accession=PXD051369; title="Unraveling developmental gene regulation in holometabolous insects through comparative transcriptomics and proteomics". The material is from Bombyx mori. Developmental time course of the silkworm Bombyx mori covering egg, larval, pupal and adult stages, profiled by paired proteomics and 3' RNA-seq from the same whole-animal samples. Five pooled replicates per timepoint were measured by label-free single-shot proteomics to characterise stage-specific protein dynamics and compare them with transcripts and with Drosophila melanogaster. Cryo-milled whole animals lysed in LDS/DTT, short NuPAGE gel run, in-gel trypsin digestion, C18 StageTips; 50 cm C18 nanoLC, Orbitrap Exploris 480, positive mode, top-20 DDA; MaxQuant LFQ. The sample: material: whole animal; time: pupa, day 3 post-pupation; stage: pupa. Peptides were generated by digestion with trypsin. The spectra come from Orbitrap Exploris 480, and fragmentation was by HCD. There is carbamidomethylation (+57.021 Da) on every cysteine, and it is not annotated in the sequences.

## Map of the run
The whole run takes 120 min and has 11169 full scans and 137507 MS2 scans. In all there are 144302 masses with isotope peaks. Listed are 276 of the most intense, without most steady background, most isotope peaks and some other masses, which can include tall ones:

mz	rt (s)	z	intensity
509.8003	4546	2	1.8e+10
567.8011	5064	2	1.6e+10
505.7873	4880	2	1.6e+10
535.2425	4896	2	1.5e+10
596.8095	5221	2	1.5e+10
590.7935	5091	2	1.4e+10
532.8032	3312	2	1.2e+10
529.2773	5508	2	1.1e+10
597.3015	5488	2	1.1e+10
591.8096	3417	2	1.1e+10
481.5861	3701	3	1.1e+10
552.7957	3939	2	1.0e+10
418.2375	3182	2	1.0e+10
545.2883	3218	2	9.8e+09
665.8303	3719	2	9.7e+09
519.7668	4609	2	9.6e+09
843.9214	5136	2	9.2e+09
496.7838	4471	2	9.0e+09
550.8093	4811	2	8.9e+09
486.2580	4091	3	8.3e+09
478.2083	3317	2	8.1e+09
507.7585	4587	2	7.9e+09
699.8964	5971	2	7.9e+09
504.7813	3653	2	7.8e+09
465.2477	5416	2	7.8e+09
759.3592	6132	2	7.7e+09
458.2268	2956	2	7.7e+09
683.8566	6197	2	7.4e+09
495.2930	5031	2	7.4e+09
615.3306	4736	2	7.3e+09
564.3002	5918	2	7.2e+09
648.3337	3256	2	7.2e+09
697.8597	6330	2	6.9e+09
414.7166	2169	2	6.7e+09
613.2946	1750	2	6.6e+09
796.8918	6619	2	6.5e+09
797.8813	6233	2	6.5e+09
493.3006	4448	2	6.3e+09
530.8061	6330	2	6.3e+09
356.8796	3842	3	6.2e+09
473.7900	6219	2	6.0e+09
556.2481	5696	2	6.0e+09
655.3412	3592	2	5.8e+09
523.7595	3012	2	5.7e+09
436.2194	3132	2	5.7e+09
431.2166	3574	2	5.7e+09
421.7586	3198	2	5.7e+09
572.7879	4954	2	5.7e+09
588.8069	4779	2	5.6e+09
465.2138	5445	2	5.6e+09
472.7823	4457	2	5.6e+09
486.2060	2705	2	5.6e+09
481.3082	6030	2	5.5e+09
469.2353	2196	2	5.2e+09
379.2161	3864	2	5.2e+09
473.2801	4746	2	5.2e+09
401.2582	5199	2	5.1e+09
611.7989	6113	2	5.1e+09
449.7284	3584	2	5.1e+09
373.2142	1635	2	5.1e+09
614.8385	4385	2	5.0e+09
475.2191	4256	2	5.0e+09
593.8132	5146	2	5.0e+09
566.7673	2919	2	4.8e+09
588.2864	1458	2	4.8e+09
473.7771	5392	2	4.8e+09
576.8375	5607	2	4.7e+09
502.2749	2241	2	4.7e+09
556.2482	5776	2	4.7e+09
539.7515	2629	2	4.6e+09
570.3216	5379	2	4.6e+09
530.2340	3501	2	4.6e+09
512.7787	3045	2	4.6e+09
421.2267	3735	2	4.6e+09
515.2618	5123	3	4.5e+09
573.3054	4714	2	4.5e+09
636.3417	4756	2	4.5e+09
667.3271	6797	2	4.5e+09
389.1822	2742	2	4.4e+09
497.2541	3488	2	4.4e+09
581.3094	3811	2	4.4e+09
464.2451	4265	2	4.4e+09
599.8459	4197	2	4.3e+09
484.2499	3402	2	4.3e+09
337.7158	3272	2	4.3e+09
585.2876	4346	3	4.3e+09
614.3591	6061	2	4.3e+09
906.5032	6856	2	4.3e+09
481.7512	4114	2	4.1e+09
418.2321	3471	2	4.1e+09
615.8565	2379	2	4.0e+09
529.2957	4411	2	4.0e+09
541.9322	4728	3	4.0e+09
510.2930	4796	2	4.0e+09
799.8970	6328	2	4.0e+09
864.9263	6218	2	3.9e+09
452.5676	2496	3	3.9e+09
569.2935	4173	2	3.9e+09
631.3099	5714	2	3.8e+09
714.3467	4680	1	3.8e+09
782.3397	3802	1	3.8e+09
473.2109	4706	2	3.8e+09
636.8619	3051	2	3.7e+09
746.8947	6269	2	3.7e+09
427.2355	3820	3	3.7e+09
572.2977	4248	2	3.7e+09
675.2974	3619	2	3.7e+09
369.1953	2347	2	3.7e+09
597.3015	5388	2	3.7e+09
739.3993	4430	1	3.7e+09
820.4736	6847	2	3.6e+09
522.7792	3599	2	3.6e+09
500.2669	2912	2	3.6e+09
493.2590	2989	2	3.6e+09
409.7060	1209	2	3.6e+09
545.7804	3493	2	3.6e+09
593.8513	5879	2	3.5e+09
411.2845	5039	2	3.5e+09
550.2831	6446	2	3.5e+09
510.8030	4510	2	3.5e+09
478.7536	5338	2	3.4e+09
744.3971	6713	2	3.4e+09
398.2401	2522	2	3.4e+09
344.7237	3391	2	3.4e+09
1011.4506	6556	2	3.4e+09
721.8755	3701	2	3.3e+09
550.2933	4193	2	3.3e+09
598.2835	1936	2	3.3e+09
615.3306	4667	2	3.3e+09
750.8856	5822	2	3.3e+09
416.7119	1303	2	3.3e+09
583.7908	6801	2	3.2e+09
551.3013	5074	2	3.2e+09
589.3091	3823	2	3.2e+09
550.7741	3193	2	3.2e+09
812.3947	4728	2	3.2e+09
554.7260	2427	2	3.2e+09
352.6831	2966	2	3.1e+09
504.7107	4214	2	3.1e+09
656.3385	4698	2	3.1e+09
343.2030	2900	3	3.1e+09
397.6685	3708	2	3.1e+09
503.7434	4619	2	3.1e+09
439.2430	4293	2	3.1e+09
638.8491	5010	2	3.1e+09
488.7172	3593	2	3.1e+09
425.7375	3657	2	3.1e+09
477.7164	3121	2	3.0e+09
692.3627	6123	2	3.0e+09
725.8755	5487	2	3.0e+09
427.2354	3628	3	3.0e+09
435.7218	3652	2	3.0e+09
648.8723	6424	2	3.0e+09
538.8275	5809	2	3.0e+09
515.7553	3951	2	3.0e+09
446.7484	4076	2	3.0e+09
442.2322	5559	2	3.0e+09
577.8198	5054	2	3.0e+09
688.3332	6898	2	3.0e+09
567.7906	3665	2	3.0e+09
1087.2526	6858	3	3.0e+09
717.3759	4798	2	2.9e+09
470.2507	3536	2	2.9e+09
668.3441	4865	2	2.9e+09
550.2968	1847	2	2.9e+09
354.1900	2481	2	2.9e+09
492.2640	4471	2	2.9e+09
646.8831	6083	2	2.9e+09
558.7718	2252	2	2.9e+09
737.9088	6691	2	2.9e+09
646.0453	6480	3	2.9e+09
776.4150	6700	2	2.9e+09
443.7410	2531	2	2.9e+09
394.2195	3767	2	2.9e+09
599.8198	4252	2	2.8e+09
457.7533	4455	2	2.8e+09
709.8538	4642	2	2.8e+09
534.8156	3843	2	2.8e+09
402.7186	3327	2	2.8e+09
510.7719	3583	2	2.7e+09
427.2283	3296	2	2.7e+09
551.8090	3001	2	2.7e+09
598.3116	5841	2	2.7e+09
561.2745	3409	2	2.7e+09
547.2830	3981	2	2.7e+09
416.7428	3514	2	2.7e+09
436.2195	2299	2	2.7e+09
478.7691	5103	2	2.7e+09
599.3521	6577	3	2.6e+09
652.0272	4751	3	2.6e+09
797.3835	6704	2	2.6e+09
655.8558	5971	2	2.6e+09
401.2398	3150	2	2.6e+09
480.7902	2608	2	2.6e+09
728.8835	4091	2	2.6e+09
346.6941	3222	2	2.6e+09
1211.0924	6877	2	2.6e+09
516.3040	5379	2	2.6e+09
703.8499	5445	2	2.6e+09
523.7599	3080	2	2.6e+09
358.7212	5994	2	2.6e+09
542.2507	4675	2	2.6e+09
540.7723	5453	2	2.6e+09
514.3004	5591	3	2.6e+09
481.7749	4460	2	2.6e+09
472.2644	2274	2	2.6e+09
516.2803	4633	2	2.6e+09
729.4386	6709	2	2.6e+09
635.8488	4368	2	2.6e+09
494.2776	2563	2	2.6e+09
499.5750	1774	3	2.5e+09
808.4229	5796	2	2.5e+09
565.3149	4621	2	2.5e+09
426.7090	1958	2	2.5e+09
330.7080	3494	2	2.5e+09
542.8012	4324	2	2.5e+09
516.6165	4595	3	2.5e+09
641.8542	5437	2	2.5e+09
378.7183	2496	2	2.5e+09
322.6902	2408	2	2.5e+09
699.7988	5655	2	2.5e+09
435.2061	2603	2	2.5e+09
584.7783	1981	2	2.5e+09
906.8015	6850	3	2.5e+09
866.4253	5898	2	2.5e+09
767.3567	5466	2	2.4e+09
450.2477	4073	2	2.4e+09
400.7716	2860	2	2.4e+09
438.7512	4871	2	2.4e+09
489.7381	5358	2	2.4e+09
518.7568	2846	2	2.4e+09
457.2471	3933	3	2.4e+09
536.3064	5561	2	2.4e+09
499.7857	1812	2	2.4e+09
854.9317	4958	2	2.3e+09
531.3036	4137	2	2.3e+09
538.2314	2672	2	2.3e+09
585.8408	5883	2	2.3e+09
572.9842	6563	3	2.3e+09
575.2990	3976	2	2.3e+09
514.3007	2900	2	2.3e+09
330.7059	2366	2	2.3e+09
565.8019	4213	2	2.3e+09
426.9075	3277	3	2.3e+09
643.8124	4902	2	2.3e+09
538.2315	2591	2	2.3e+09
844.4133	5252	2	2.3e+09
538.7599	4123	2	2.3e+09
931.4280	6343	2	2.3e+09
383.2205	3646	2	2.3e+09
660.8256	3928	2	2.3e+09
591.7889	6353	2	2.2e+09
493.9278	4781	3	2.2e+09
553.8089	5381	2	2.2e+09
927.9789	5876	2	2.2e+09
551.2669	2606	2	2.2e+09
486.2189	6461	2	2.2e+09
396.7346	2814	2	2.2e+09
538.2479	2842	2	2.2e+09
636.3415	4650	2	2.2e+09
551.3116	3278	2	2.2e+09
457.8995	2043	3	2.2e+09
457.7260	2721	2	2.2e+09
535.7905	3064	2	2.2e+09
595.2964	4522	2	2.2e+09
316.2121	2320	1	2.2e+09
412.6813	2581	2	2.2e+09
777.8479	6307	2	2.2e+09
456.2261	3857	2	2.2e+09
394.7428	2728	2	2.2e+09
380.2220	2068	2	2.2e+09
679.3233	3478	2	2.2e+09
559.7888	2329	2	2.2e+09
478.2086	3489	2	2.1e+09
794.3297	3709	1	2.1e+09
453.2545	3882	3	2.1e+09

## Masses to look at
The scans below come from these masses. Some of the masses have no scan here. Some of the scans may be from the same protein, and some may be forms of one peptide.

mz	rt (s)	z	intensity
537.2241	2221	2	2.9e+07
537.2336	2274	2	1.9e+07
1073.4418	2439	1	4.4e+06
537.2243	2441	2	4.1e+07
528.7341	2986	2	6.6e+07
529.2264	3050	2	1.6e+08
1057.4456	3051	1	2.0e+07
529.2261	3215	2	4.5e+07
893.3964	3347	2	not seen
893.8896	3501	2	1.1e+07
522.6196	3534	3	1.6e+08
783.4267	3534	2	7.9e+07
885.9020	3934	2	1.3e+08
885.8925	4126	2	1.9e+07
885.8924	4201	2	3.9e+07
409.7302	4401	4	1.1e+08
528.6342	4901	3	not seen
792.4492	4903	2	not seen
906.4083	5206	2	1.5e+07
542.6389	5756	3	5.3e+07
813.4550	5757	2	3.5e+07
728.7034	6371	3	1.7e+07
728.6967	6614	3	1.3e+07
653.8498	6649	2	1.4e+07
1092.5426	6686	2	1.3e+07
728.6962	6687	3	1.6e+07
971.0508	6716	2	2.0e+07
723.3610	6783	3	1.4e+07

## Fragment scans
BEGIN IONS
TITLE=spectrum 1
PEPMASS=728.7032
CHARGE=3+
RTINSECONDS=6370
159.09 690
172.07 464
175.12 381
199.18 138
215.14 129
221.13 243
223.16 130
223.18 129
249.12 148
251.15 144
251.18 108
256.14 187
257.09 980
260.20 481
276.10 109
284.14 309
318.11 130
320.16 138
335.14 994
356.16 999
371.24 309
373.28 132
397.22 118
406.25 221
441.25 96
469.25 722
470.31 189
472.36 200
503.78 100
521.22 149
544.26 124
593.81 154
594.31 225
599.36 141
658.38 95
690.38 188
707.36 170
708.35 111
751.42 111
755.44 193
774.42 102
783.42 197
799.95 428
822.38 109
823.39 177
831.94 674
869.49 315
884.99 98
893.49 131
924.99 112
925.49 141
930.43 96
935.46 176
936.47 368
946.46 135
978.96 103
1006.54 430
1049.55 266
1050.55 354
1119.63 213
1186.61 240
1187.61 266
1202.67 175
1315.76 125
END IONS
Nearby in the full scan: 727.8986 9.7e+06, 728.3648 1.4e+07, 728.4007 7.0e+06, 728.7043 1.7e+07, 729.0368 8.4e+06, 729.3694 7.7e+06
Peak assignments: 175.12 -> y1; 371.24 -> y3; 470.31 -> y4; 599.36 -> y5; 755.44 -> y7; 869.49 -> y8; 1006.54 -> y9; 503.78 -> y9^2; 1119.63 -> y10; 690.38 -> y12^2; 783.42 -> y13^2; 831.94 -> y14^2; 924.99 -> y15^2; 172.07 -> b2; 335.14 -> b3; 521.22 -> b4; 1202.67 -> y11-CH4SO; 1315.76 -> y12-CH4SO; 658.38 -> y12-CH4SO^2; 751.42 -> y13-CH4SO^2; 774.42 -> y13-H2O^2; 799.95 -> y14-CH4SO^2; 318.11 -> b3-NH3; 946.46 -> b16-H2O^2; 397.22 -> int PWL; 544.26 -> int PWLM[Oxidation]; 159.09 -> W immonium; 925.49 -> y15^2 M+1
Top candidate: NGYWPWLM[Oxidation]LHNGVEVPVR via the M+1 peak
Certainty: 98%
Protein: Uncharacterized protein (A0A8R2AQY1)

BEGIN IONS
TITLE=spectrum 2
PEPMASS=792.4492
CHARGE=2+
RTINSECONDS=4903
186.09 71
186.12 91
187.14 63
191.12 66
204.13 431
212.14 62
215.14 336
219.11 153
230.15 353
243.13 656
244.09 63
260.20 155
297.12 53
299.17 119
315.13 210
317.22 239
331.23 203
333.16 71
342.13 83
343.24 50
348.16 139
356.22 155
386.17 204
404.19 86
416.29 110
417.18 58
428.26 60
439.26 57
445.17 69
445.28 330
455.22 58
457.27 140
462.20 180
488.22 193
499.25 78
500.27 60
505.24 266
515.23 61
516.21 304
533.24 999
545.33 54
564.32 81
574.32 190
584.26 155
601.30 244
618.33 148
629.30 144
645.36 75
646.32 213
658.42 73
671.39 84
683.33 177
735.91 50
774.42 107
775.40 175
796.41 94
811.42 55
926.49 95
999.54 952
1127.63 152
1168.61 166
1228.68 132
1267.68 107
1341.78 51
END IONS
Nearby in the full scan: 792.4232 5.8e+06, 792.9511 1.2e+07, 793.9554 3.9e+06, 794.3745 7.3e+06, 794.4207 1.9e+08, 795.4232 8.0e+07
Peak assignments: 204.13 -> y2; 317.22 -> y3; 416.29 -> y4; 545.33 -> y5; 658.42 -> y6; 999.54 -> y9; 1127.63 -> y10; 564.32 -> y10^2; 1228.68 -> y11; 1341.78 -> y12; 671.39 -> y12^2; 735.91 -> y13^2; 243.13 -> b2; 356.22 -> b3; 457.27 -> b4; 926.49 -> b8; 1168.61 -> b10; 1267.68 -> b11; 186.12 -> y2-H2O; 439.26 -> b4-H2O; 215.14 -> a2; 342.13 -> int PED; 343.24 -> int LTK; 455.22 -> int PEDI; 584.26 -> int PEDIE; 683.33 -> int PEDIEV
Top candidate: LELTKPEDIEVLGK
Certainty: 99%
Protein: Uncharacterized protein (A0A8R2AQY1)

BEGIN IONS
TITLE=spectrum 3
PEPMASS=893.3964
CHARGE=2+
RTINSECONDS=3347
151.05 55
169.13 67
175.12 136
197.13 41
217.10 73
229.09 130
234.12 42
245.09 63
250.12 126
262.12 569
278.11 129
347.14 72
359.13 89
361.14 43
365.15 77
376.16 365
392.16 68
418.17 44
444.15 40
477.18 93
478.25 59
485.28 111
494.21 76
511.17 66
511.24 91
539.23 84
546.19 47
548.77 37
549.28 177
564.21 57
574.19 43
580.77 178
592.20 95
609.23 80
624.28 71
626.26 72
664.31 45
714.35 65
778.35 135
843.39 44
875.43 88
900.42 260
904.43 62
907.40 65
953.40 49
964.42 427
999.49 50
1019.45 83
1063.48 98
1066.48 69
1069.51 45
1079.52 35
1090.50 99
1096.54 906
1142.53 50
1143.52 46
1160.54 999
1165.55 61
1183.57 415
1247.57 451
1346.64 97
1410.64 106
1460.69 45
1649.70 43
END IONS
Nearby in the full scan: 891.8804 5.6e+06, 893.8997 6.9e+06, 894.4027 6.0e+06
Peak assignments: 175.12 -> y1; 478.25 -> y4; 549.28 -> y5; 664.31 -> y6; 778.35 -> y7; 907.40 -> y8; 964.42 -> y9; 1063.48 -> y10; 1160.54 -> y11; 580.77 -> y11^2; 1247.57 -> y12; 1410.64 -> y13; 262.12 -> b2; 376.16 -> b3; 539.23 -> b4; 626.26 -> b5; 485.28 -> y5-CH4SO; 714.35 -> y7-CH4SO; 843.39 -> y8-CH4SO; 900.42 -> y9-CH4SO; 999.49 -> y10-CH4SO; 1096.54 -> y11-CH4SO; 1142.53 -> y11-H2O; 1143.52 -> y11-NH3; 548.77 -> y11-CH4SO^2; 1183.57 -> y12-CH4SO; 1346.64 -> y13-CH4SO; 1460.69 -> y14-CH4SO; 245.09 -> b2-NH3; 359.13 -> b3-NH3; 609.23 -> b5-NH3; 234.12 -> a2; 169.13 -> int PV-CO; 197.13 -> int PV; 229.09 -> int NN; 250.12 -> int NY-CO; 278.11 -> int NY; 347.14 -> int NYS-H2O; 365.15 -> int NYS; 392.16 -> int NNY
Top candidate: FNNYSPVGENDAGM[Oxidation]VR
Certainty: 99%
Protein: Uncharacterized protein (A0A8R2AQY1)

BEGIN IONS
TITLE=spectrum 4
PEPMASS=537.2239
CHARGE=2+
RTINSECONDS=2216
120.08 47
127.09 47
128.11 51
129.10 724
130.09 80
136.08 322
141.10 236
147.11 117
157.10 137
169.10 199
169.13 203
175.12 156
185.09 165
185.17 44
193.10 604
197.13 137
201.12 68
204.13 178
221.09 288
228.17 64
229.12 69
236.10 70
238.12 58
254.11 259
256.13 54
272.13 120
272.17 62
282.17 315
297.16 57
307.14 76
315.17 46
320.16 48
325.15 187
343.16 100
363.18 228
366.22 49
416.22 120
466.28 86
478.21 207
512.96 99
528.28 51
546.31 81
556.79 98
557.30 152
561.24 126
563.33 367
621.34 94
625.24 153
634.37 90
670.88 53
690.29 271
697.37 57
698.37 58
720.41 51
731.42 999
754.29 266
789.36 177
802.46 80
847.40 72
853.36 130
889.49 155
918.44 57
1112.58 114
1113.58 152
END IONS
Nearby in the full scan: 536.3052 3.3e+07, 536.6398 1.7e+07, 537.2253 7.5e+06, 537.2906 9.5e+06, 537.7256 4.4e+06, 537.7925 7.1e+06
Peak assignments: 175.12 -> y1; 363.18 -> y3; 478.21 -> y4; 625.24 -> y5; 754.29 -> y6; 853.36 -> y7; 221.09 -> b2; 320.16 -> b3; 561.24 -> y5-CH4SO; 690.29 -> y6-CH4SO; 789.36 -> y7-CH4SO; 193.10 -> a2; 136.08 -> Y immonium
Top candidate: GYVEM[Oxidation]N[Deamidated]GMR
Certainty: 99%
Protein: Uncharacterized protein (A0A8R2AQY1)

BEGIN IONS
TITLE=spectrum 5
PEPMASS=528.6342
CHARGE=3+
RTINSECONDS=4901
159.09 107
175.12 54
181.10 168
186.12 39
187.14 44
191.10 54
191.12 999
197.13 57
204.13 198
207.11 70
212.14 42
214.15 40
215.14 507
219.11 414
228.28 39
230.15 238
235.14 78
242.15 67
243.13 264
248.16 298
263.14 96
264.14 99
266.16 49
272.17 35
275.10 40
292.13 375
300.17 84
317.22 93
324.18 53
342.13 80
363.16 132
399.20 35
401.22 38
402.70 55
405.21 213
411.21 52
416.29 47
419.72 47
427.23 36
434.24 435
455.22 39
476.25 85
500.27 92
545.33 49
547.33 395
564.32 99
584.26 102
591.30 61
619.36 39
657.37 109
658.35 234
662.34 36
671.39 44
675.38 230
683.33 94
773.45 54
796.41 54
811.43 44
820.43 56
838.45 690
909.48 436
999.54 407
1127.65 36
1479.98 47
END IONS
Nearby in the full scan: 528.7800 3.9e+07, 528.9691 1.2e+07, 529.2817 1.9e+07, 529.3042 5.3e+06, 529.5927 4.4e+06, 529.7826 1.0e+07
Same neutral mass as scan 2, in a different charge state and at about the same time. The peaks in common include scan 2's b2, y2, y3, y4, y5, y9, y10^2 and y12^2.
Peak assignments: 204.13 -> y2; 317.22 -> y3; 416.29 -> y4; 545.33 -> y5; 773.45 -> y7; 999.54 -> y9; 500.27 -> y9^2; 564.32 -> y10^2; 671.39 -> y12^2; 243.13 -> b2; 186.12 -> y2-H2O; 215.14 -> a2; 342.13 -> int PED; 584.26 -> int PEDIE; 683.33 -> int PEDIEV
Top candidate: LELTKPEDIEVLGK
Certainty: 99%
Protein: Uncharacterized protein (A0A8R2AQY1)

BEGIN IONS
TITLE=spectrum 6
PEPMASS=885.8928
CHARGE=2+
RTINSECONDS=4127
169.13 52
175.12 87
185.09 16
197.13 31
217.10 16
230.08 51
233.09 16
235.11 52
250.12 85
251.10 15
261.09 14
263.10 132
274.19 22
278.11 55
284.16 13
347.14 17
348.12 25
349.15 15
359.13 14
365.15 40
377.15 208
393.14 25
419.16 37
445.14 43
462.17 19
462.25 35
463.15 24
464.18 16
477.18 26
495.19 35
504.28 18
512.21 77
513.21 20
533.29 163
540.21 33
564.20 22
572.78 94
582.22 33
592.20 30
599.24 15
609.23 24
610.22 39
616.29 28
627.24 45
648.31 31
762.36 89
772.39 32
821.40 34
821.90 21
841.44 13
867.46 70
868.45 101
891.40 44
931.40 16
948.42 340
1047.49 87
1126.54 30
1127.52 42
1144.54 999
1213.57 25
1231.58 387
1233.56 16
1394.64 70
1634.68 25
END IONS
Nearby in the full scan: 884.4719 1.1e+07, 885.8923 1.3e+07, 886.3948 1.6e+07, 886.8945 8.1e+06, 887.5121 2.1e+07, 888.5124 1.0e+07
Peak assignments: 175.12 -> y1; 274.19 -> y2; 462.25 -> y4; 533.29 -> y5; 648.31 -> y6; 762.36 -> y7; 891.40 -> y8; 948.42 -> y9; 1047.49 -> y10; 1144.54 -> y11; 572.78 -> y11^2; 1231.58 -> y12; 616.29 -> y12^2; 1394.64 -> y13; 263.10 -> b2; 377.15 -> b3; 540.21 -> b4; 627.24 -> b5; 931.40 -> y9-NH3; 1126.54 -> y11-H2O; 1127.52 -> y11-NH3; 1213.57 -> y12-H2O; 359.13 -> b3-H2O; 609.23 -> b5-H2O; 610.22 -> b5-NH3; 235.11 -> a2; 349.15 -> a3; 512.21 -> a4; 169.13 -> int PV-CO; 185.09 -> int SP; 197.13 -> int PV; 230.08 -> int N[Deamidated]N; 250.12 -> int NY-CO; 278.11 -> int NY; 284.16 -> int SPV; 347.14 -> int NYS-H2O; 365.15 -> int NYS; 393.14 -> int N[Deamidated]NY
Top candidate: FN[Deamidated]NYSPVGENDAGMVR
Certainty: 98%
Protein: Uncharacterized protein (A0A8R2AQY1)

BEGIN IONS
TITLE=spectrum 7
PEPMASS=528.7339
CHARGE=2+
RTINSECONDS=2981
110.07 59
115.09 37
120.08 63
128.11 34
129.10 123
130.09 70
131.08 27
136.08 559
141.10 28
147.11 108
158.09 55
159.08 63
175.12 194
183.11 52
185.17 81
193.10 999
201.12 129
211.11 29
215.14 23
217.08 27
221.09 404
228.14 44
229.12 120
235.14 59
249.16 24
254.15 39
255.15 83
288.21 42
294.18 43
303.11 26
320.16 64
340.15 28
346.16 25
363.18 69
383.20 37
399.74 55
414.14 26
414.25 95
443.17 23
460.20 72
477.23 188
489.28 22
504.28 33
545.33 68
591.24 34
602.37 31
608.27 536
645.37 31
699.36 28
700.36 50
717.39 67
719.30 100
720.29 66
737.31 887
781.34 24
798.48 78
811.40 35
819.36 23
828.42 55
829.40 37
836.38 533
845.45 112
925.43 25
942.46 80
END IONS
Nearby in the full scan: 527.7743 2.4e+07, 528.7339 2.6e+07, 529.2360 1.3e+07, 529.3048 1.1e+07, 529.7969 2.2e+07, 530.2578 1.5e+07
Compared with scan 4, the neutral mass is about 16.98 Da lighter. Recurring here: that scan's b2, b3, y1 and y3. Moved by the same mass: scan 4's y5 to 608.27, y6 to 737.31, y7 to 836.38.
Peak assignments: 175.12 -> y1; 363.18 -> y3; 477.23 -> y4; 608.27 -> y5; 737.31 -> y6; 836.38 -> y7; 221.09 -> b2; 320.16 -> b3; 158.09 -> y1-NH3; 346.16 -> y3-NH3; 460.20 -> y4-NH3; 591.24 -> y5-NH3; 719.30 -> y6-H2O; 720.29 -> y6-NH3; 193.10 -> a2; 201.12 -> int VE-CO; 211.11 -> int VE-H2O; 229.12 -> int VE; 303.11 -> int MNG; 136.08 -> Y immonium
Top candidate: GYVEMNGMR
Certainty: 99%
Protein: Uncharacterized protein (A0A8R2AQY1)

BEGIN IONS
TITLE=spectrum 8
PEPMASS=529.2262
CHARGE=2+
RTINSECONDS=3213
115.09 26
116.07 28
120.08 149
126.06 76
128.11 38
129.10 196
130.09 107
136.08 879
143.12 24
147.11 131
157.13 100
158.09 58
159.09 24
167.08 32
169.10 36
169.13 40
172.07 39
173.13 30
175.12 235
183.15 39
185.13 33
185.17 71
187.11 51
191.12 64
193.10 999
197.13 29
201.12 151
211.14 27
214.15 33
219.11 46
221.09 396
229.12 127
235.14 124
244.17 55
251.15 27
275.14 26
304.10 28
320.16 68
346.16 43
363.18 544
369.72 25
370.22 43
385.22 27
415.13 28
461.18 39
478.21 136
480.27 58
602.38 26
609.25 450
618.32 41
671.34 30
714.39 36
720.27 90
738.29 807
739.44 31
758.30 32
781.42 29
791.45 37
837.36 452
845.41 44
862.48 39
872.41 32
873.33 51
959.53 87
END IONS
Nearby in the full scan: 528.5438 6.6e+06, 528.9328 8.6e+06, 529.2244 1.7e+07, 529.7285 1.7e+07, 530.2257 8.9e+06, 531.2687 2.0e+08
Compared with scan 7, the neutral mass is about 0.98 Da heavier. Shared peaks include scan 7's b2, b3, y1 and y3. Moved by the same mass: scan 7's y4 to 478.21, y5 to 609.25, y6 to 738.29, y7 to 837.36.
Peak assignments: 175.12 -> y1; 363.18 -> y3; 478.21 -> y4; 609.25 -> y5; 738.29 -> y6; 837.36 -> y7; 221.09 -> b2; 320.16 -> b3; 158.09 -> y1-NH3; 346.16 -> y3-NH3; 461.18 -> y4-NH3; 193.10 -> a2; 201.12 -> int VE-CO; 229.12 -> int VE; 304.10 -> int MN[Deamidated]G; 136.08 -> Y immonium
Top candidate: GYVEMN[Deamidated]GMR
Certainty: 99%
Protein: Uncharacterized protein (A0A8R2AQY1)

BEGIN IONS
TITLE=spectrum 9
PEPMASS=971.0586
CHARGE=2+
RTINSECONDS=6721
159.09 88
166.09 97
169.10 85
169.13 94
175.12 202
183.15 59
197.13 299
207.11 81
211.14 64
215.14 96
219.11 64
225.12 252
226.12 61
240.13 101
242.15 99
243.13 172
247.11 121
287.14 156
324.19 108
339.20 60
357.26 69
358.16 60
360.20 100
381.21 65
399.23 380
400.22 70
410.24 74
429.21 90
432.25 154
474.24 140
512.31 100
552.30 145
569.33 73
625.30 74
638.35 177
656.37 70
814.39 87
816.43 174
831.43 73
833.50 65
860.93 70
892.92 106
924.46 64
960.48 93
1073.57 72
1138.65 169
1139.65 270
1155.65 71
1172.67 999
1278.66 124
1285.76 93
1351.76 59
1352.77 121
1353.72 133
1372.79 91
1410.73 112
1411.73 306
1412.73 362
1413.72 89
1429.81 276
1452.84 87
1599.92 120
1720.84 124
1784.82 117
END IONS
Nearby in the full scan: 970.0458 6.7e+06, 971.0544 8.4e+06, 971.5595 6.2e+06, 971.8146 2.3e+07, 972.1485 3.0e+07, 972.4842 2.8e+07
Peak assignments: 357.26 -> y3; 833.50 -> y7; 1172.67 -> y10; 1285.76 -> y11; 1372.79 -> y12; 1429.81 -> y13; 1599.92 -> y15; 243.13 -> b2; 399.23 -> b4; 512.31 -> b5; 569.33 -> b6; 656.37 -> b7; 1155.65 -> y10-NH3; 225.12 -> b2-H2O; 324.19 -> b3-H2O; 381.21 -> b4-H2O; 638.35 -> b7-H2O; 215.14 -> a2
Top candidate: [Acetyl]-LSVGLGSIPELSFNKPIK
Certainty: 85%
Could also be: another sequence or form - 15%
Protein: Uncharacterized protein (A0A8R2AQY1)

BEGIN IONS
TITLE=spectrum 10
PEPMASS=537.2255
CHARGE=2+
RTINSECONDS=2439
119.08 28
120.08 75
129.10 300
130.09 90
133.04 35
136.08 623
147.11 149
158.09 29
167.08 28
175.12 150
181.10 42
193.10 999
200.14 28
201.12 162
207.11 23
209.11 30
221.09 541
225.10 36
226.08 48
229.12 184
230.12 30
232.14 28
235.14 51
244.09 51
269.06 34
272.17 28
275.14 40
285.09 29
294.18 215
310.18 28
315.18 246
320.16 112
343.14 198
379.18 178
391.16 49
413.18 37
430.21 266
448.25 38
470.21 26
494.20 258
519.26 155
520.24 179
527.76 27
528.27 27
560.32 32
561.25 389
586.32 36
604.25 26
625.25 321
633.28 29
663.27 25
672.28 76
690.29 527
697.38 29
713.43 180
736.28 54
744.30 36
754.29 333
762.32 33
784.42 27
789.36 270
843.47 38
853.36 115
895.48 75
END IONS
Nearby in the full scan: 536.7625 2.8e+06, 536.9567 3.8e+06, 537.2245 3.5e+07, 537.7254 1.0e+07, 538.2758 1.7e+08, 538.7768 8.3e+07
Same precursor as scan 4, but 4 min later. A modification may sit on another residue here, which would move the fragments between the two sites. The peaks in common include that scan's b2, b3, y1, y5, y6 and y7.
Peak assignments: 175.12 -> y1; 379.18 -> y3; 494.20 -> y4; 625.25 -> y5; 754.29 -> y6; 853.36 -> y7; 221.09 -> b2; 320.16 -> b3; 158.09 -> y1-NH3; 315.18 -> y3-CH4SO; 430.21 -> y4-CH4SO; 561.25 -> y5-CH4SO; 690.29 -> y6-CH4SO; 736.28 -> y6-H2O; 789.36 -> y7-CH4SO; 193.10 -> a2; 201.12 -> int VE-CO; 229.12 -> int VE; 136.08 -> Y immonium
Top candidate: GYVEMN[Deamidated]GM[Oxidation]R
Certainty: 99%
Protein: Uncharacterized protein (A0A8R2AQY1)

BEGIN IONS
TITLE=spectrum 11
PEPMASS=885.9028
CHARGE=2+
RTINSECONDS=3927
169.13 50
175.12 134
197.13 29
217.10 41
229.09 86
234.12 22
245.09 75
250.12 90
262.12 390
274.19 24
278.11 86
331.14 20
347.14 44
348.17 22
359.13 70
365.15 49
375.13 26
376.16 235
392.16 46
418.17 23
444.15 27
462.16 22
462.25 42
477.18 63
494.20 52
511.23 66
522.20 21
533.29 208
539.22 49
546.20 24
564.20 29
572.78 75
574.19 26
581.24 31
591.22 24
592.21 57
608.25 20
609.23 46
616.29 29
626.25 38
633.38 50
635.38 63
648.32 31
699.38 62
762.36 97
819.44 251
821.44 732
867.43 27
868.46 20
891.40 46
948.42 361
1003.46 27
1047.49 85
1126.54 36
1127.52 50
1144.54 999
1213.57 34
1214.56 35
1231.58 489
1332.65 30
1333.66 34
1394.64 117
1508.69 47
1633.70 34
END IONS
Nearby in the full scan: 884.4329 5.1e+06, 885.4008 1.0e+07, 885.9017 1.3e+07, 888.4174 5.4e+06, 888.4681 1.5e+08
Peak assignments: 175.12 -> y1; 274.19 -> y2; 462.25 -> y4; 533.29 -> y5; 648.32 -> y6; 762.36 -> y7; 891.40 -> y8; 948.42 -> y9; 1047.49 -> y10; 1144.54 -> y11; 572.78 -> y11^2; 1231.58 -> y12; 616.29 -> y12^2; 1394.64 -> y13; 1508.69 -> y14; 262.12 -> b2; 376.16 -> b3; 539.22 -> b4; 1126.54 -> y11-H2O; 1127.52 -> y11-NH3; 1213.57 -> y12-H2O; 1214.56 -> y12-NH3; 245.09 -> b2-NH3; 359.13 -> b3-NH3; 522.20 -> b4-NH3; 608.25 -> b5-H2O; 609.23 -> b5-NH3; 234.12 -> a2; 348.17 -> a3; 511.23 -> a4; 169.13 -> int PV-CO; 197.13 -> int PV; 229.09 -> int NN; 250.12 -> int NY-CO; 278.11 -> int NY; 347.14 -> int NYS-H2O; 365.15 -> int NYS; 392.16 -> int NNY
Top candidate: FNNYSPVGENDAGMVR via the M+1 peak
Certainty: 99%
Protein: Uncharacterized protein (A0A8R2AQY1)

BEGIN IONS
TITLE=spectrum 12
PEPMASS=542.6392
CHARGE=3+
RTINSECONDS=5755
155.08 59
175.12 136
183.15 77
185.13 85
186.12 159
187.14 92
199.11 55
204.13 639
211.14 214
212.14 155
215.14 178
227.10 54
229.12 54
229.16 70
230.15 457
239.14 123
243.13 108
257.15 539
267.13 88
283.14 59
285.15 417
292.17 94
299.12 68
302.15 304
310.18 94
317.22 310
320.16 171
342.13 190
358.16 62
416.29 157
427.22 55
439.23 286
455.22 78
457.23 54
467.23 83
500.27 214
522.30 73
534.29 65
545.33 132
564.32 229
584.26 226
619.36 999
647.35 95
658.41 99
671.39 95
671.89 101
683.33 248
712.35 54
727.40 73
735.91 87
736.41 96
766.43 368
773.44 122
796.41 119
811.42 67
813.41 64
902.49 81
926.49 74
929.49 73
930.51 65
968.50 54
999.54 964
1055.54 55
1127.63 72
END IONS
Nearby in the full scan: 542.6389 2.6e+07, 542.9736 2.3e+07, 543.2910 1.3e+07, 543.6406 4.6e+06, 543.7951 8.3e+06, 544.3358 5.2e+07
Relative to scan 2, this peptide measures about 42.01 Da heavier. Shared peaks include that scan's y4, y5, y6, y9, y10, y10^2, y12^2 and y13^2. Moved by the same mass: scan 2's b2 to 285.15, b8 to 968.50.
Peak assignments: 204.13 -> y2; 317.22 -> y3; 416.29 -> y4; 545.33 -> y5; 658.41 -> y6; 773.44 -> y7; 902.49 -> y8; 999.54 -> y9; 500.27 -> y9^2; 1127.63 -> y10; 564.32 -> y10^2; 671.39 -> y12^2; 735.91 -> y13^2; 285.15 -> b2; 968.50 -> b8; 186.12 -> y2-H2O; 727.40 -> y13-NH3^2; 267.13 -> b2-H2O; 257.15 -> a2; 187.14 -> int LT-CO; 199.11 -> int PE-CO; 212.14 -> int TK-H2O; 215.14 -> int LT; 227.10 -> int PE; 229.12 -> int DI; 230.15 -> int TK; 243.13 -> int EL; 342.13 -> int PED; 358.16 -> int EDI; 455.22 -> int PEDI; 457.23 -> int DIEV; 584.26 -> int PEDIE; 683.33 -> int PEDIEV; 671.89 -> y12^2 M+1; 736.41 -> y13^2 M+1
Top candidate: [Acetyl]-LELTKPEDIEVLGK
Certainty: 80%
Could also be: another sequence or form - 20%
Protein: Uncharacterized protein (A0A8R2AQY1), if the peptide is right

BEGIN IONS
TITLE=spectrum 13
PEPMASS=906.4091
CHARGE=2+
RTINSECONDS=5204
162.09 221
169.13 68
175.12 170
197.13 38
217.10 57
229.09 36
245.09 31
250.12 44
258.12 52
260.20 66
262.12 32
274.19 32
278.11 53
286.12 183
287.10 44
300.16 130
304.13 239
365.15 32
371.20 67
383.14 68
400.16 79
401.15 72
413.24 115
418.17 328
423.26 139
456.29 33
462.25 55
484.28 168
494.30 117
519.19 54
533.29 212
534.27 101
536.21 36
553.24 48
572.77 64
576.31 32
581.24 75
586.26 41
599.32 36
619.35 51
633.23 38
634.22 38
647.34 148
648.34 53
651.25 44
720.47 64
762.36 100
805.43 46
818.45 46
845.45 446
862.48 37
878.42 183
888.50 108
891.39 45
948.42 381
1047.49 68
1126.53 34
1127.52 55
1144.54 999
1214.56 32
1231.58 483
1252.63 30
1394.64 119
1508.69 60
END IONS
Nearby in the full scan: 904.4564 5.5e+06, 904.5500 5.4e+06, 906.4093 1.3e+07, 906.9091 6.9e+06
Against scan 6, this peptide measures about 41.03 Da heavier. The peaks in common include that scan's y5, y7, y9, y10, y11, y11^2, y12 and y13. Moved by the same mass: that scan's b2 to 304.13, b3 to 418.17, b4 to 581.24.
Peak assignments: 175.12 -> y1; 274.19 -> y2; 462.25 -> y4; 533.29 -> y5; 762.36 -> y7; 948.42 -> y9; 1047.49 -> y10; 1144.54 -> y11; 572.77 -> y11^2; 1231.58 -> y12; 1394.64 -> y13; 1508.69 -> y14; 304.13 -> b2; 418.17 -> b3; 581.24 -> b4; 1126.53 -> y11-H2O; 1127.52 -> y11-NH3; 286.12 -> b2-H2O; 400.16 -> b3-H2O; 401.15 -> b3-NH3; 651.25 -> b5-NH3; 162.09 -> a1; 553.24 -> a4; 169.13 -> int PV-CO; 197.13 -> int PV; 229.09 -> int NN; 250.12 -> int NY-CO; 278.11 -> int NY; 365.15 -> int NYS
Top candidate: [Acetyl]-FNNYSPVGENDAGMVR
Certainty: 60%
Could also be: another sequence or form - 40%
Protein: Uncharacterized protein (A0A8R2AQY1), if the peptide is right

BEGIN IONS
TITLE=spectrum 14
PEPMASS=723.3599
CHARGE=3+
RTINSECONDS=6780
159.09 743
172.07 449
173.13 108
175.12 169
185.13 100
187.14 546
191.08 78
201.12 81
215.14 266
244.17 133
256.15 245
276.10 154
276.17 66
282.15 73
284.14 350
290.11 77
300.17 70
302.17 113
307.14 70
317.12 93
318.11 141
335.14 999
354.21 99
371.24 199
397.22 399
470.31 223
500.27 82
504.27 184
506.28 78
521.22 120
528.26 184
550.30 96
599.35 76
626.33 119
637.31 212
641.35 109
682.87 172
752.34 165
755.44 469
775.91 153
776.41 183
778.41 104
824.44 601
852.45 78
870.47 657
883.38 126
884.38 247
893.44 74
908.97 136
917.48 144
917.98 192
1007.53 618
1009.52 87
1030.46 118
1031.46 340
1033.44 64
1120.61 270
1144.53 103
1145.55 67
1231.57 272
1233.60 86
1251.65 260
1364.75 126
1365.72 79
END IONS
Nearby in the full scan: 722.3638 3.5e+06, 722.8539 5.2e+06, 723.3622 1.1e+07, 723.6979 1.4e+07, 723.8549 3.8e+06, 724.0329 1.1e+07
Peak assignments: 175.12 -> y1; 371.24 -> y3; 470.31 -> y4; 599.35 -> y5; 755.44 -> y7; 870.47 -> y8; 1007.53 -> y9; 504.27 -> y9^2; 1120.61 -> y10; 1251.65 -> y11; 626.33 -> y11^2; 1364.75 -> y12; 682.87 -> y12^2; 775.91 -> y13^2; 824.44 -> y14^2; 917.48 -> y15^2; 172.07 -> b2; 335.14 -> b3; 521.22 -> b4; 354.21 -> y3-NH3; 852.45 -> y8-H2O; 908.97 -> y15-NH3^2; 317.12 -> b3-H2O; 318.11 -> b3-NH3; 1030.46 -> b8-H2O; 1031.46 -> b8-NH3; 1144.53 -> b9-NH3; 307.14 -> a3; 256.15 -> int WP-CO; 284.14 -> int WP; 397.22 -> int PWL; 528.26 -> int PWLM; 778.41 -> int PWLMLH; 159.09 -> W immonium; 776.41 -> y13^2 M+1; 917.98 -> y15^2 M+1
Top candidate: NGYWPWLMLHN[Deamidated]GVEVPVR
Certainty: 90%
Protein: Uncharacterized protein (A0A8R2AQY1)

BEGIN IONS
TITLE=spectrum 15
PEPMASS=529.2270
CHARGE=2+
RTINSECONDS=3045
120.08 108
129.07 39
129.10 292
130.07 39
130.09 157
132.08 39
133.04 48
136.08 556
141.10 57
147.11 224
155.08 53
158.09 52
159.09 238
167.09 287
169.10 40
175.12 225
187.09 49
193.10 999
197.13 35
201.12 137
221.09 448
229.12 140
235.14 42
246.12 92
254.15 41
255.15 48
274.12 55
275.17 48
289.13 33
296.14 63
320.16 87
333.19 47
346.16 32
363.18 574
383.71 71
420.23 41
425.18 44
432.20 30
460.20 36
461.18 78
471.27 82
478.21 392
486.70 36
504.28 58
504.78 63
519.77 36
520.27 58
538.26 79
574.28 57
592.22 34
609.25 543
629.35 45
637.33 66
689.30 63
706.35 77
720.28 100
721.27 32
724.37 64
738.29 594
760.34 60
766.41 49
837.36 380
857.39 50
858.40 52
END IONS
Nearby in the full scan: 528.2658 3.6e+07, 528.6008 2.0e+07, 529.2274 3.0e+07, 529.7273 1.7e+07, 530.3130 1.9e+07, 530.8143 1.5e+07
Same precursor as scan 8, but 3 min earlier. The peaks in common include scan 8's b2, b3, y1, y3, y4, y5, y6 and y7.
Peak assignments: 175.12 -> y1; 363.18 -> y3; 478.21 -> y4; 609.25 -> y5; 738.29 -> y6; 837.36 -> y7; 221.09 -> b2; 320.16 -> b3; 158.09 -> y1-NH3; 289.13 -> y2-NH3; 346.16 -> y3-NH3; 460.20 -> y4-H2O; 461.18 -> y4-NH3; 592.22 -> y5-NH3; 720.28 -> y6-H2O; 721.27 -> y6-NH3; 193.10 -> a2; 201.12 -> int VE-CO; 229.12 -> int VE; 136.08 -> Y immonium
Top candidate: GYVEMN[Deamidated]GMR
Certainty: 99%
Protein: Uncharacterized protein (A0A8R2AQY1)

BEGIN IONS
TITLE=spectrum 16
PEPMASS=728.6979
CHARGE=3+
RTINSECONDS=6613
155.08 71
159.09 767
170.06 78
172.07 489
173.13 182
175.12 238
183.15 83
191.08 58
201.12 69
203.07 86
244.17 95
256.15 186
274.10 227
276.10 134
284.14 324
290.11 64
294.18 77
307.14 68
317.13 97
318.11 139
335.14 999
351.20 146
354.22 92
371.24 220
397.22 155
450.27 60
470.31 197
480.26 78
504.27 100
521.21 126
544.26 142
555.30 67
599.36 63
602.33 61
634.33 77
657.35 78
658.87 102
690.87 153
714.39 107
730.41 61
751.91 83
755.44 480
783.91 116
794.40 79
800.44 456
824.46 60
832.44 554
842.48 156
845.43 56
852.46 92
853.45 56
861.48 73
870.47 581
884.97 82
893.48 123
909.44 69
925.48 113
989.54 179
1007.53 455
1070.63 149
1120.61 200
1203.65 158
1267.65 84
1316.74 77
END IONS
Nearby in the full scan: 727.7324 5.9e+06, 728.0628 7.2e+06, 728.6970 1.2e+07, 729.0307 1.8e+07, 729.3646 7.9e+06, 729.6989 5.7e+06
Against scan 14, this peptide measures about 16.01 Da heavier. The peaks in common include that scan's y1, y3, y4, y7, y8, y9, y9^2 and y10. Shifted by that mass, divided by the ion's charge: that scan's y11 to 1267.65, y11^2 to 634.33, y12^2 to 690.87, y13^2 to 783.91, y14^2 to 832.44.
Peak assignments: 175.12 -> y1; 371.24 -> y3; 470.31 -> y4; 755.44 -> y7; 870.47 -> y8; 1007.53 -> y9; 504.27 -> y9^2; 1120.61 -> y10; 1267.65 -> y11; 634.33 -> y11^2; 690.87 -> y12^2; 783.91 -> y13^2; 832.44 -> y14^2; 925.48 -> y15^2; 172.07 -> b2; 335.14 -> b3; 521.21 -> b4; 354.22 -> y3-NH3; 852.46 -> y8-H2O; 853.45 -> y8-NH3; 1203.65 -> y11-CH4SO; 602.33 -> y11-CH4SO^2; 1316.74 -> y12-CH4SO; 658.87 -> y12-CH4SO^2; 751.91 -> y13-CH4SO^2; 800.44 -> y14-CH4SO^2; 893.48 -> y15-CH4SO^2; 317.13 -> b3-H2O; 318.11 -> b3-NH3; 307.14 -> a3; 256.15 -> int WP-CO; 284.14 -> int WP; 397.22 -> int PWL; 544.26 -> int PWLM[Oxidation]; 657.35 -> int PWLM[Oxidation]L; 794.40 -> int PWLM[Oxidation]LH; 159.09 -> W immonium
Top candidate: NGYWPWLM[Oxidation]LHN[Deamidated]GVEVPVR
Certainty: 99%
Protein: Uncharacterized protein (A0A8R2AQY1)

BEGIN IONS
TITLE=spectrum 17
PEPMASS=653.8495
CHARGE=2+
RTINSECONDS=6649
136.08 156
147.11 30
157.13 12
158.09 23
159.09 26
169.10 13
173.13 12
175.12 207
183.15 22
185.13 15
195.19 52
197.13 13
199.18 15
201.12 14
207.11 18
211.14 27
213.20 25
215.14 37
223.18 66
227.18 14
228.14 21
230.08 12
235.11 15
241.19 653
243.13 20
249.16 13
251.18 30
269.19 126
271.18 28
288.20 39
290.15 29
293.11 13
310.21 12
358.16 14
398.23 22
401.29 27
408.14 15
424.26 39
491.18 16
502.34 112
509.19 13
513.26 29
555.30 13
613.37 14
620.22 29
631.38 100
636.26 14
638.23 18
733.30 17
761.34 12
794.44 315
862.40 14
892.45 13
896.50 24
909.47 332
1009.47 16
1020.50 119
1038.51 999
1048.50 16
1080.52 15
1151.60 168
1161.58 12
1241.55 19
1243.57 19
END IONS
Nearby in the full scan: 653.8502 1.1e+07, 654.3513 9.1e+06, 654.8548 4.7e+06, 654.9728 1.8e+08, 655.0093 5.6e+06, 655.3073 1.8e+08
Peak assignments: 175.12 -> y1; 288.20 -> y2; 401.29 -> y3; 502.34 -> y4; 631.38 -> y5; 794.44 -> y6; 909.47 -> y7; 1038.51 -> y8; 1151.60 -> y9; 269.19 -> b2; 398.23 -> b3; 513.26 -> b4; 158.09 -> y1-NH3; 271.18 -> y2-NH3; 613.37 -> y5-H2O; 892.45 -> y7-NH3; 1020.50 -> y8-H2O; 251.18 -> b2-H2O; 241.19 -> a2; 197.13 -> int TI-H2O; 199.18 -> int II-CO; 215.14 -> int TI; 227.18 -> int II; 243.13 -> int IE; 293.11 -> int YE; 358.16 -> int IED; 408.14 -> int EDY; 509.19 -> int DYET; 136.08 -> Y immonium
Top candidate: [Acetyl]-LIEDYETIIR
Certainty: 75%
Could also be: another sequence or form - 25%
Protein: Uncharacterized protein (A0A8R2AQY1), if the peptide is right

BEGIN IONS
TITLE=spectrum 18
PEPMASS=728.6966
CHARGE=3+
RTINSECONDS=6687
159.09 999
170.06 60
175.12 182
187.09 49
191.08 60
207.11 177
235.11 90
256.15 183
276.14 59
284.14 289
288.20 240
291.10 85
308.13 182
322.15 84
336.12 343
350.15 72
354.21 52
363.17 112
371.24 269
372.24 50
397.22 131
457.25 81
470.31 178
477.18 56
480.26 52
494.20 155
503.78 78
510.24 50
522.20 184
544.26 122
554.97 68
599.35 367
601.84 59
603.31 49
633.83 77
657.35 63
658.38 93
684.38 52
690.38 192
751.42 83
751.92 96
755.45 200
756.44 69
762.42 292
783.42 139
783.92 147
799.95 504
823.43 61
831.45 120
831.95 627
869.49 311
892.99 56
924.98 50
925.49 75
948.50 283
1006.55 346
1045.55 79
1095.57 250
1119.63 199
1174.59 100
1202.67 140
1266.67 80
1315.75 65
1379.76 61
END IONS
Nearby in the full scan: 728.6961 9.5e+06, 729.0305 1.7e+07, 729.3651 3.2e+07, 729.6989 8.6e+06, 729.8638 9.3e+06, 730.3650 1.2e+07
The same precursor as scan 16. A modification may sit on another residue here, which would move the fragments between the two sites. Recurring here: scan 16's y1, y3, y4 and y7.
Peak assignments: 175.12 -> y1; 371.24 -> y3; 470.31 -> y4; 599.35 -> y5; 755.45 -> y7; 869.49 -> y8; 1006.55 -> y9; 503.78 -> y9^2; 1119.63 -> y10; 1266.67 -> y11; 633.83 -> y11^2; 690.38 -> y12^2; 783.42 -> y13^2; 831.95 -> y14^2; 924.98 -> y15^2; 336.12 -> b3; 522.20 -> b4; 354.21 -> y3-NH3; 1202.67 -> y11-CH4SO; 601.84 -> y11-CH4SO^2; 1315.75 -> y12-CH4SO; 658.38 -> y12-CH4SO^2; 751.42 -> y13-CH4SO^2; 799.95 -> y14-CH4SO^2; 823.43 -> y14-NH3^2; 892.99 -> y15-CH4SO^2; 308.13 -> a3; 494.20 -> a4; 256.15 -> int WP-CO; 284.14 -> int WP; 322.15 -> int YW-CO; 350.15 -> int YW; 397.22 -> int PWL; 544.26 -> int PWLM[Oxidation]; 657.35 -> int PWLM[Oxidation]L; 159.09 -> W immonium; 751.92 -> y13-CH4SO^2 M+1; 783.92 -> y13^2 M+1; 925.49 -> y15^2 M+1
Top candidate: N[Deamidated]GYWPWLM[Oxidation]LHNGVEVPVR
Certainty: 95%
Protein: Uncharacterized protein (A0A8R2AQY1)

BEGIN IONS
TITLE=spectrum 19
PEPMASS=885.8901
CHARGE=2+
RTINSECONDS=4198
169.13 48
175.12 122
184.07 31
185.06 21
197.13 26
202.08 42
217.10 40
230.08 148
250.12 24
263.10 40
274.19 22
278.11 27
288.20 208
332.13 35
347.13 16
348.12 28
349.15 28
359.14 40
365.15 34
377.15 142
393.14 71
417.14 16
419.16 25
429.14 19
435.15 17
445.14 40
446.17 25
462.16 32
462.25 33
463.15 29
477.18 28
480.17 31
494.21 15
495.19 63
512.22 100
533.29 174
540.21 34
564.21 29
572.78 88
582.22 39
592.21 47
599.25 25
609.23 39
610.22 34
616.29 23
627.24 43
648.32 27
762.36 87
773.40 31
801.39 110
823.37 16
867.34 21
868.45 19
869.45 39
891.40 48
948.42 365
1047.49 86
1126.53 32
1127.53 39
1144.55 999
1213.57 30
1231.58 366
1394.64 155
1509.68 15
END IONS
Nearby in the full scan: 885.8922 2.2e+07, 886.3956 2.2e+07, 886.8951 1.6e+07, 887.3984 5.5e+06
Same precursor as scan 6. The peaks in common include that scan's y8, y9, y10, y11, y11^2, y12, y12^2 and y13.
Peak assignments: 175.12 -> y1; 274.19 -> y2; 462.25 -> y4; 533.29 -> y5; 648.32 -> y6; 762.36 -> y7; 891.40 -> y8; 948.42 -> y9; 1047.49 -> y10; 1144.55 -> y11; 572.78 -> y11^2; 1231.58 -> y12; 616.29 -> y12^2; 1394.64 -> y13; 263.10 -> b2; 377.15 -> b3; 540.21 -> b4; 627.24 -> b5; 823.37 -> b7; 1126.53 -> y11-H2O; 1127.53 -> y11-NH3; 1213.57 -> y12-H2O; 359.14 -> b3-H2O; 609.23 -> b5-H2O; 610.22 -> b5-NH3; 349.15 -> a3; 512.22 -> a4; 599.25 -> a5; 169.13 -> int PV-CO; 197.13 -> int PV; 202.08 -> int N[Deamidated]N-CO; 230.08 -> int N[Deamidated]N; 250.12 -> int NY-CO; 278.11 -> int NY; 347.13 -> int NYS-H2O; 365.15 -> int NYS; 393.14 -> int N[Deamidated]NY; 480.17 -> int N[Deamidated]NYS
Top candidate: FN[Deamidated]NYSPVGENDAGMVR
Certainty: 95%
Protein: Uncharacterized protein (A0A8R2AQY1)

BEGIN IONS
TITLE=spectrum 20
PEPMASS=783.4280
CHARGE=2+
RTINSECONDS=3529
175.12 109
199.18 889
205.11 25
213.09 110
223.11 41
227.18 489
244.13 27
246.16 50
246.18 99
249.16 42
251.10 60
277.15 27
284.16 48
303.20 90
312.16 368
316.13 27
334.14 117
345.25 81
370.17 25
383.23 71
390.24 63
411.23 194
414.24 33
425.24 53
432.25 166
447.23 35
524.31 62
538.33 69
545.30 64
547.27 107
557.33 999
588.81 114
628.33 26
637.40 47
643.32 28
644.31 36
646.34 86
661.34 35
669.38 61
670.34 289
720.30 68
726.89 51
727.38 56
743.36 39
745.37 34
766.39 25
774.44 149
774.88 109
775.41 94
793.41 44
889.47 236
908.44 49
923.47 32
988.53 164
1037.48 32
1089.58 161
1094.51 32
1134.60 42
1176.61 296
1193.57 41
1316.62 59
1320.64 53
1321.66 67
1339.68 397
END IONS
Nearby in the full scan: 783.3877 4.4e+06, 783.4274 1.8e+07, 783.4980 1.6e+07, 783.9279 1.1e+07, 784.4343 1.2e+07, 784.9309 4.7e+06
Peak assignments: 246.18 -> y2; 303.20 -> y3; 432.25 -> y4; 547.27 -> y5; 646.34 -> y6; 774.44 -> y7; 889.47 -> y8; 988.53 -> y9; 1089.58 -> y10; 545.30 -> y10^2; 1176.61 -> y11; 588.81 -> y11^2; 1339.68 -> y12; 670.34 -> y12^2; 726.89 -> y13^2; 227.18 -> b2; 390.24 -> b3; 1134.60 -> b10; 414.24 -> y4-H2O; 628.33 -> y6-H2O; 1321.66 -> y12-H2O; 661.34 -> y12-H2O^2; 199.18 -> a2; 223.11 -> int YS-CO; 244.13 -> int DK; 249.16 -> int IY-CO; 251.10 -> int YS; 277.15 -> int IY
Top candidate: LIYSTVDKVDEGVK
Certainty: 99%
Protein: Uncharacterized protein (A0A8R2AQY1)

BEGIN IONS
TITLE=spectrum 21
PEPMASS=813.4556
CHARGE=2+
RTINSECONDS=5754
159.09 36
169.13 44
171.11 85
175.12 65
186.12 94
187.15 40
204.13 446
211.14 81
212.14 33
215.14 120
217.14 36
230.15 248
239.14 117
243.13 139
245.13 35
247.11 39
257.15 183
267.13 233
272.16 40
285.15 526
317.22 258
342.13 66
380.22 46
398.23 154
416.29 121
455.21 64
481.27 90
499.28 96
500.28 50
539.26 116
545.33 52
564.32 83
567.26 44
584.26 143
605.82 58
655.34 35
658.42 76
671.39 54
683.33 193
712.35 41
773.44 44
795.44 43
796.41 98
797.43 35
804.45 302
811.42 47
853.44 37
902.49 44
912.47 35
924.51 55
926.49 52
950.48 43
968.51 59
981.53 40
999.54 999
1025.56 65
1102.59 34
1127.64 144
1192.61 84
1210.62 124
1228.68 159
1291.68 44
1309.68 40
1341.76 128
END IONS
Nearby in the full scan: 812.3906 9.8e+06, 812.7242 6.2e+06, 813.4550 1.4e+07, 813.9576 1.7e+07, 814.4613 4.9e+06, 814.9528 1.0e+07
Relative to scan 2, this peptide measures about 42.01 Da heavier. Recurring here: that scan's y5, y6, y9, y10, y10^2, y11, y12 and y12^2. Moved by the same mass: that scan's b2 to 285.15, b3 to 398.23, b4 to 499.28, b10 to 1210.62, b11 to 1309.68.
Peak assignments: 204.13 -> y2; 317.22 -> y3; 416.29 -> y4; 545.33 -> y5; 658.42 -> y6; 773.44 -> y7; 902.49 -> y8; 999.54 -> y9; 500.28 -> y9^2; 1127.64 -> y10; 564.32 -> y10^2; 1228.68 -> y11; 1341.76 -> y12; 671.39 -> y12^2; 285.15 -> b2; 398.23 -> b3; 499.28 -> b4; 1210.62 -> b10; 605.82 -> b10^2; 1309.68 -> b11; 186.12 -> y2-H2O; 981.53 -> y9-H2O; 267.13 -> b2-H2O; 380.22 -> b3-H2O; 481.27 -> b4-H2O; 950.48 -> b8-H2O; 1192.61 -> b10-H2O; 1291.68 -> b11-H2O; 257.15 -> a2; 804.45 -> parent-H2O^2; 171.11 -> int LG; 187.15 -> int LT-CO; 212.14 -> int TK-H2O; 215.14 -> int LT; 230.15 -> int TK; 243.13 -> int EL; 342.13 -> int PED; 455.21 -> int PEDI; 584.26 -> int PEDIE; 683.33 -> int PEDIEV
Top candidate: [Acetyl]-LELTKPEDIEVLGK
Certainty: 60%
Could also be: another sequence or form - 40%
Protein: Uncharacterized protein (A0A8R2AQY1), if the peptide is right

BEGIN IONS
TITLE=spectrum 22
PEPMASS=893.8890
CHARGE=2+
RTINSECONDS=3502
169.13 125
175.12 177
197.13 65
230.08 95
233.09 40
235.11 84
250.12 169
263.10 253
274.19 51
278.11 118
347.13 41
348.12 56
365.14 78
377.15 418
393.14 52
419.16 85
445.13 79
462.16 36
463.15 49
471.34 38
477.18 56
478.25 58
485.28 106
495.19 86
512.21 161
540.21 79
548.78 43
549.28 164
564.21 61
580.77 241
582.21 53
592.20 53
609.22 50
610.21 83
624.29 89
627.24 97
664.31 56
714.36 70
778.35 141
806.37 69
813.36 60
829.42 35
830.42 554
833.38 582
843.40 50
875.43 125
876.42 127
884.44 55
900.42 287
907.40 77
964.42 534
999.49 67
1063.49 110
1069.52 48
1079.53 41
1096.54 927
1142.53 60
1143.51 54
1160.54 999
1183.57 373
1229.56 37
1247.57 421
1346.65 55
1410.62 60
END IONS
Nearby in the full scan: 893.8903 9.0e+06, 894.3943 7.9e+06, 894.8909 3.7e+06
Against scan 3, this peptide measures about 0.99 Da heavier. Shared peaks include that scan's y6, y7, y8, y9, y10, y11, y11^2 and y12. Shifted by that mass: scan 3's b2 to 263.10, b3 to 377.15, b4 to 540.21, b5 to 627.24.
Peak assignments: 175.12 -> y1; 274.19 -> y2; 478.25 -> y4; 549.28 -> y5; 664.31 -> y6; 778.35 -> y7; 907.40 -> y8; 964.42 -> y9; 1063.49 -> y10; 1160.54 -> y11; 580.77 -> y11^2; 1247.57 -> y12; 624.29 -> y12^2; 263.10 -> b2; 377.15 -> b3; 540.21 -> b4; 627.24 -> b5; 485.28 -> y5-CH4SO; 714.36 -> y7-CH4SO; 843.40 -> y8-CH4SO; 900.42 -> y9-CH4SO; 999.49 -> y10-CH4SO; 1096.54 -> y11-CH4SO; 1142.53 -> y11-H2O; 1143.51 -> y11-NH3; 548.78 -> y11-CH4SO^2; 1183.57 -> y12-CH4SO; 1229.56 -> y12-H2O; 610.21 -> b5-NH3; 235.11 -> a2; 512.21 -> a4; 169.13 -> int PV-CO; 197.13 -> int PV; 230.08 -> int N[Deamidated]N; 250.12 -> int NY-CO; 278.11 -> int NY; 347.13 -> int NYS-H2O; 365.14 -> int NYS; 393.14 -> int N[Deamidated]NY
Top candidate: FN[Deamidated]NYSPVGENDAGM[Oxidation]VR
Certainty: 98%
Protein: Uncharacterized protein (A0A8R2AQY1)

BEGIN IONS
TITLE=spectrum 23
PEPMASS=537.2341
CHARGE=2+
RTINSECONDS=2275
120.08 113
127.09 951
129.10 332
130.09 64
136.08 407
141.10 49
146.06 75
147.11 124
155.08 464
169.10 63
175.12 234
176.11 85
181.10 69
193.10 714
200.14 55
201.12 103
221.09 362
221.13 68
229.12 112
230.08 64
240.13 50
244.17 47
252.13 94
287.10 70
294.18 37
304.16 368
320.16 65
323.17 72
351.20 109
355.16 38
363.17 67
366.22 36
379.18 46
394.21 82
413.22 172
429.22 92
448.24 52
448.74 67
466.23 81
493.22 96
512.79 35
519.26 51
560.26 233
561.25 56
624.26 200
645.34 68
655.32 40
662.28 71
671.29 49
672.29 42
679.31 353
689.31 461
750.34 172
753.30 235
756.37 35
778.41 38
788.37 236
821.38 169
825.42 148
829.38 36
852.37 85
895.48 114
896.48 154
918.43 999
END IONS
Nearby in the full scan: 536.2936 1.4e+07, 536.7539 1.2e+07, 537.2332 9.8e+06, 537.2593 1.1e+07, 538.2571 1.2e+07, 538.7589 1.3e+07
Peak assignments: 175.12 -> y1; 379.18 -> y3; 493.22 -> y4; 624.26 -> y5; 753.30 -> y6; 852.37 -> y7; 221.09 -> b2; 320.16 -> b3; 429.22 -> y4-CH4SO; 689.31 -> y6-CH4SO; 788.37 -> y7-CH4SO; 193.10 -> a2; 136.08 -> Y immonium
Top candidate: GYVEMNGM[Oxidation]R via the M+1 peak
Certainty: 99%
Protein: Uncharacterized protein (A0A8R2AQY1)

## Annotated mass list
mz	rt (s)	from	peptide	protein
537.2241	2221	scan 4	GYVEM[Oxidation]N[Deamidated]GMR	Uncharacterized protein (A0A8R2AQY1)
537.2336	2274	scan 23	GYVEMNGM[Oxidation]R via the M+1 peak	Uncharacterized protein (A0A8R2AQY1)
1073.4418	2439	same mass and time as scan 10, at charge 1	GYVEMN[Deamidated]GM[Oxidation]R	Uncharacterized protein (A0A8R2AQY1)
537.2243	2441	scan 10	GYVEMN[Deamidated]GM[Oxidation]R	Uncharacterized protein (A0A8R2AQY1)
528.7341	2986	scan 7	GYVEMNGMR	Uncharacterized protein (A0A8R2AQY1)
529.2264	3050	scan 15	GYVEMN[Deamidated]GMR	Uncharacterized protein (A0A8R2AQY1)
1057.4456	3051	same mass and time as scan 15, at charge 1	GYVEMN[Deamidated]GMR	Uncharacterized protein (A0A8R2AQY1)
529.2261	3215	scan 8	GYVEMN[Deamidated]GMR	Uncharacterized protein (A0A8R2AQY1)
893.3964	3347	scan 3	FNNYSPVGENDAGM[Oxidation]VR	Uncharacterized protein (A0A8R2AQY1)
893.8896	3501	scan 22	FN[Deamidated]NYSPVGENDAGM[Oxidation]VR	Uncharacterized protein (A0A8R2AQY1)
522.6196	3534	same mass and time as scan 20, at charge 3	LIYSTVDKVDEGVK	Uncharacterized protein (A0A8R2AQY1)
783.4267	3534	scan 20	LIYSTVDKVDEGVK	Uncharacterized protein (A0A8R2AQY1)
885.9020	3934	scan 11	FNNYSPVGENDAGMVR via the M+1 peak	Uncharacterized protein (A0A8R2AQY1)
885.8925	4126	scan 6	FN[Deamidated]NYSPVGENDAGMVR	Uncharacterized protein (A0A8R2AQY1)
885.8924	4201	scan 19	FN[Deamidated]NYSPVGENDAGMVR	Uncharacterized protein (A0A8R2AQY1)
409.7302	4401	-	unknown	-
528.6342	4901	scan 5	LELTKPEDIEVLGK	Uncharacterized protein (A0A8R2AQY1)
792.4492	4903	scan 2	LELTKPEDIEVLGK	Uncharacterized protein (A0A8R2AQY1)
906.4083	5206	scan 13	[Acetyl]-FNNYSPVGENDAGMVR (uncertain)	Uncharacterized protein (A0A8R2AQY1), if the peptide is right
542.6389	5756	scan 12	[Acetyl]-LELTKPEDIEVLGK (uncertain)	Uncharacterized protein (A0A8R2AQY1), if the peptide is right
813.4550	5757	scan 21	[Acetyl]-LELTKPEDIEVLGK (uncertain)	Uncharacterized protein (A0A8R2AQY1), if the peptide is right
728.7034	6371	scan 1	NGYWPWLM[Oxidation]LHNGVEVPVR via the M+1 peak	Uncharacterized protein (A0A8R2AQY1)
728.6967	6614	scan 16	NGYWPWLM[Oxidation]LHN[Deamidated]GVEVPVR	Uncharacterized protein (A0A8R2AQY1)
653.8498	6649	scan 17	[Acetyl]-LIEDYETIIR (uncertain)	Uncharacterized protein (A0A8R2AQY1), if the peptide is right
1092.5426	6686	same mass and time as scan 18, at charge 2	N[Deamidated]GYWPWLM[Oxidation]LHNGVEVPVR	Uncharacterized protein (A0A8R2AQY1)
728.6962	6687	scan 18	N[Deamidated]GYWPWLM[Oxidation]LHNGVEVPVR	Uncharacterized protein (A0A8R2AQY1)
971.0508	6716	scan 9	[Acetyl]-LSVGLGSIPELSFNKPIK	Uncharacterized protein (A0A8R2AQY1)
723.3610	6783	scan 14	NGYWPWLMLHN[Deamidated]GVEVPVR	Uncharacterized protein (A0A8R2AQY1)

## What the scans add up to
- Scans 1, 2, 3, 4, 5, 6, 7, 8, 9, 10, 11, 14, 15, 16, 18, 19, 20, 22 and 23: 6 peptides of Uncharacterized protein (A0A8R2AQY1). These scans cover residues 275-326 and 342-378 of its 743 residues. Scans 12, 13, 17 and 21 may belong here too.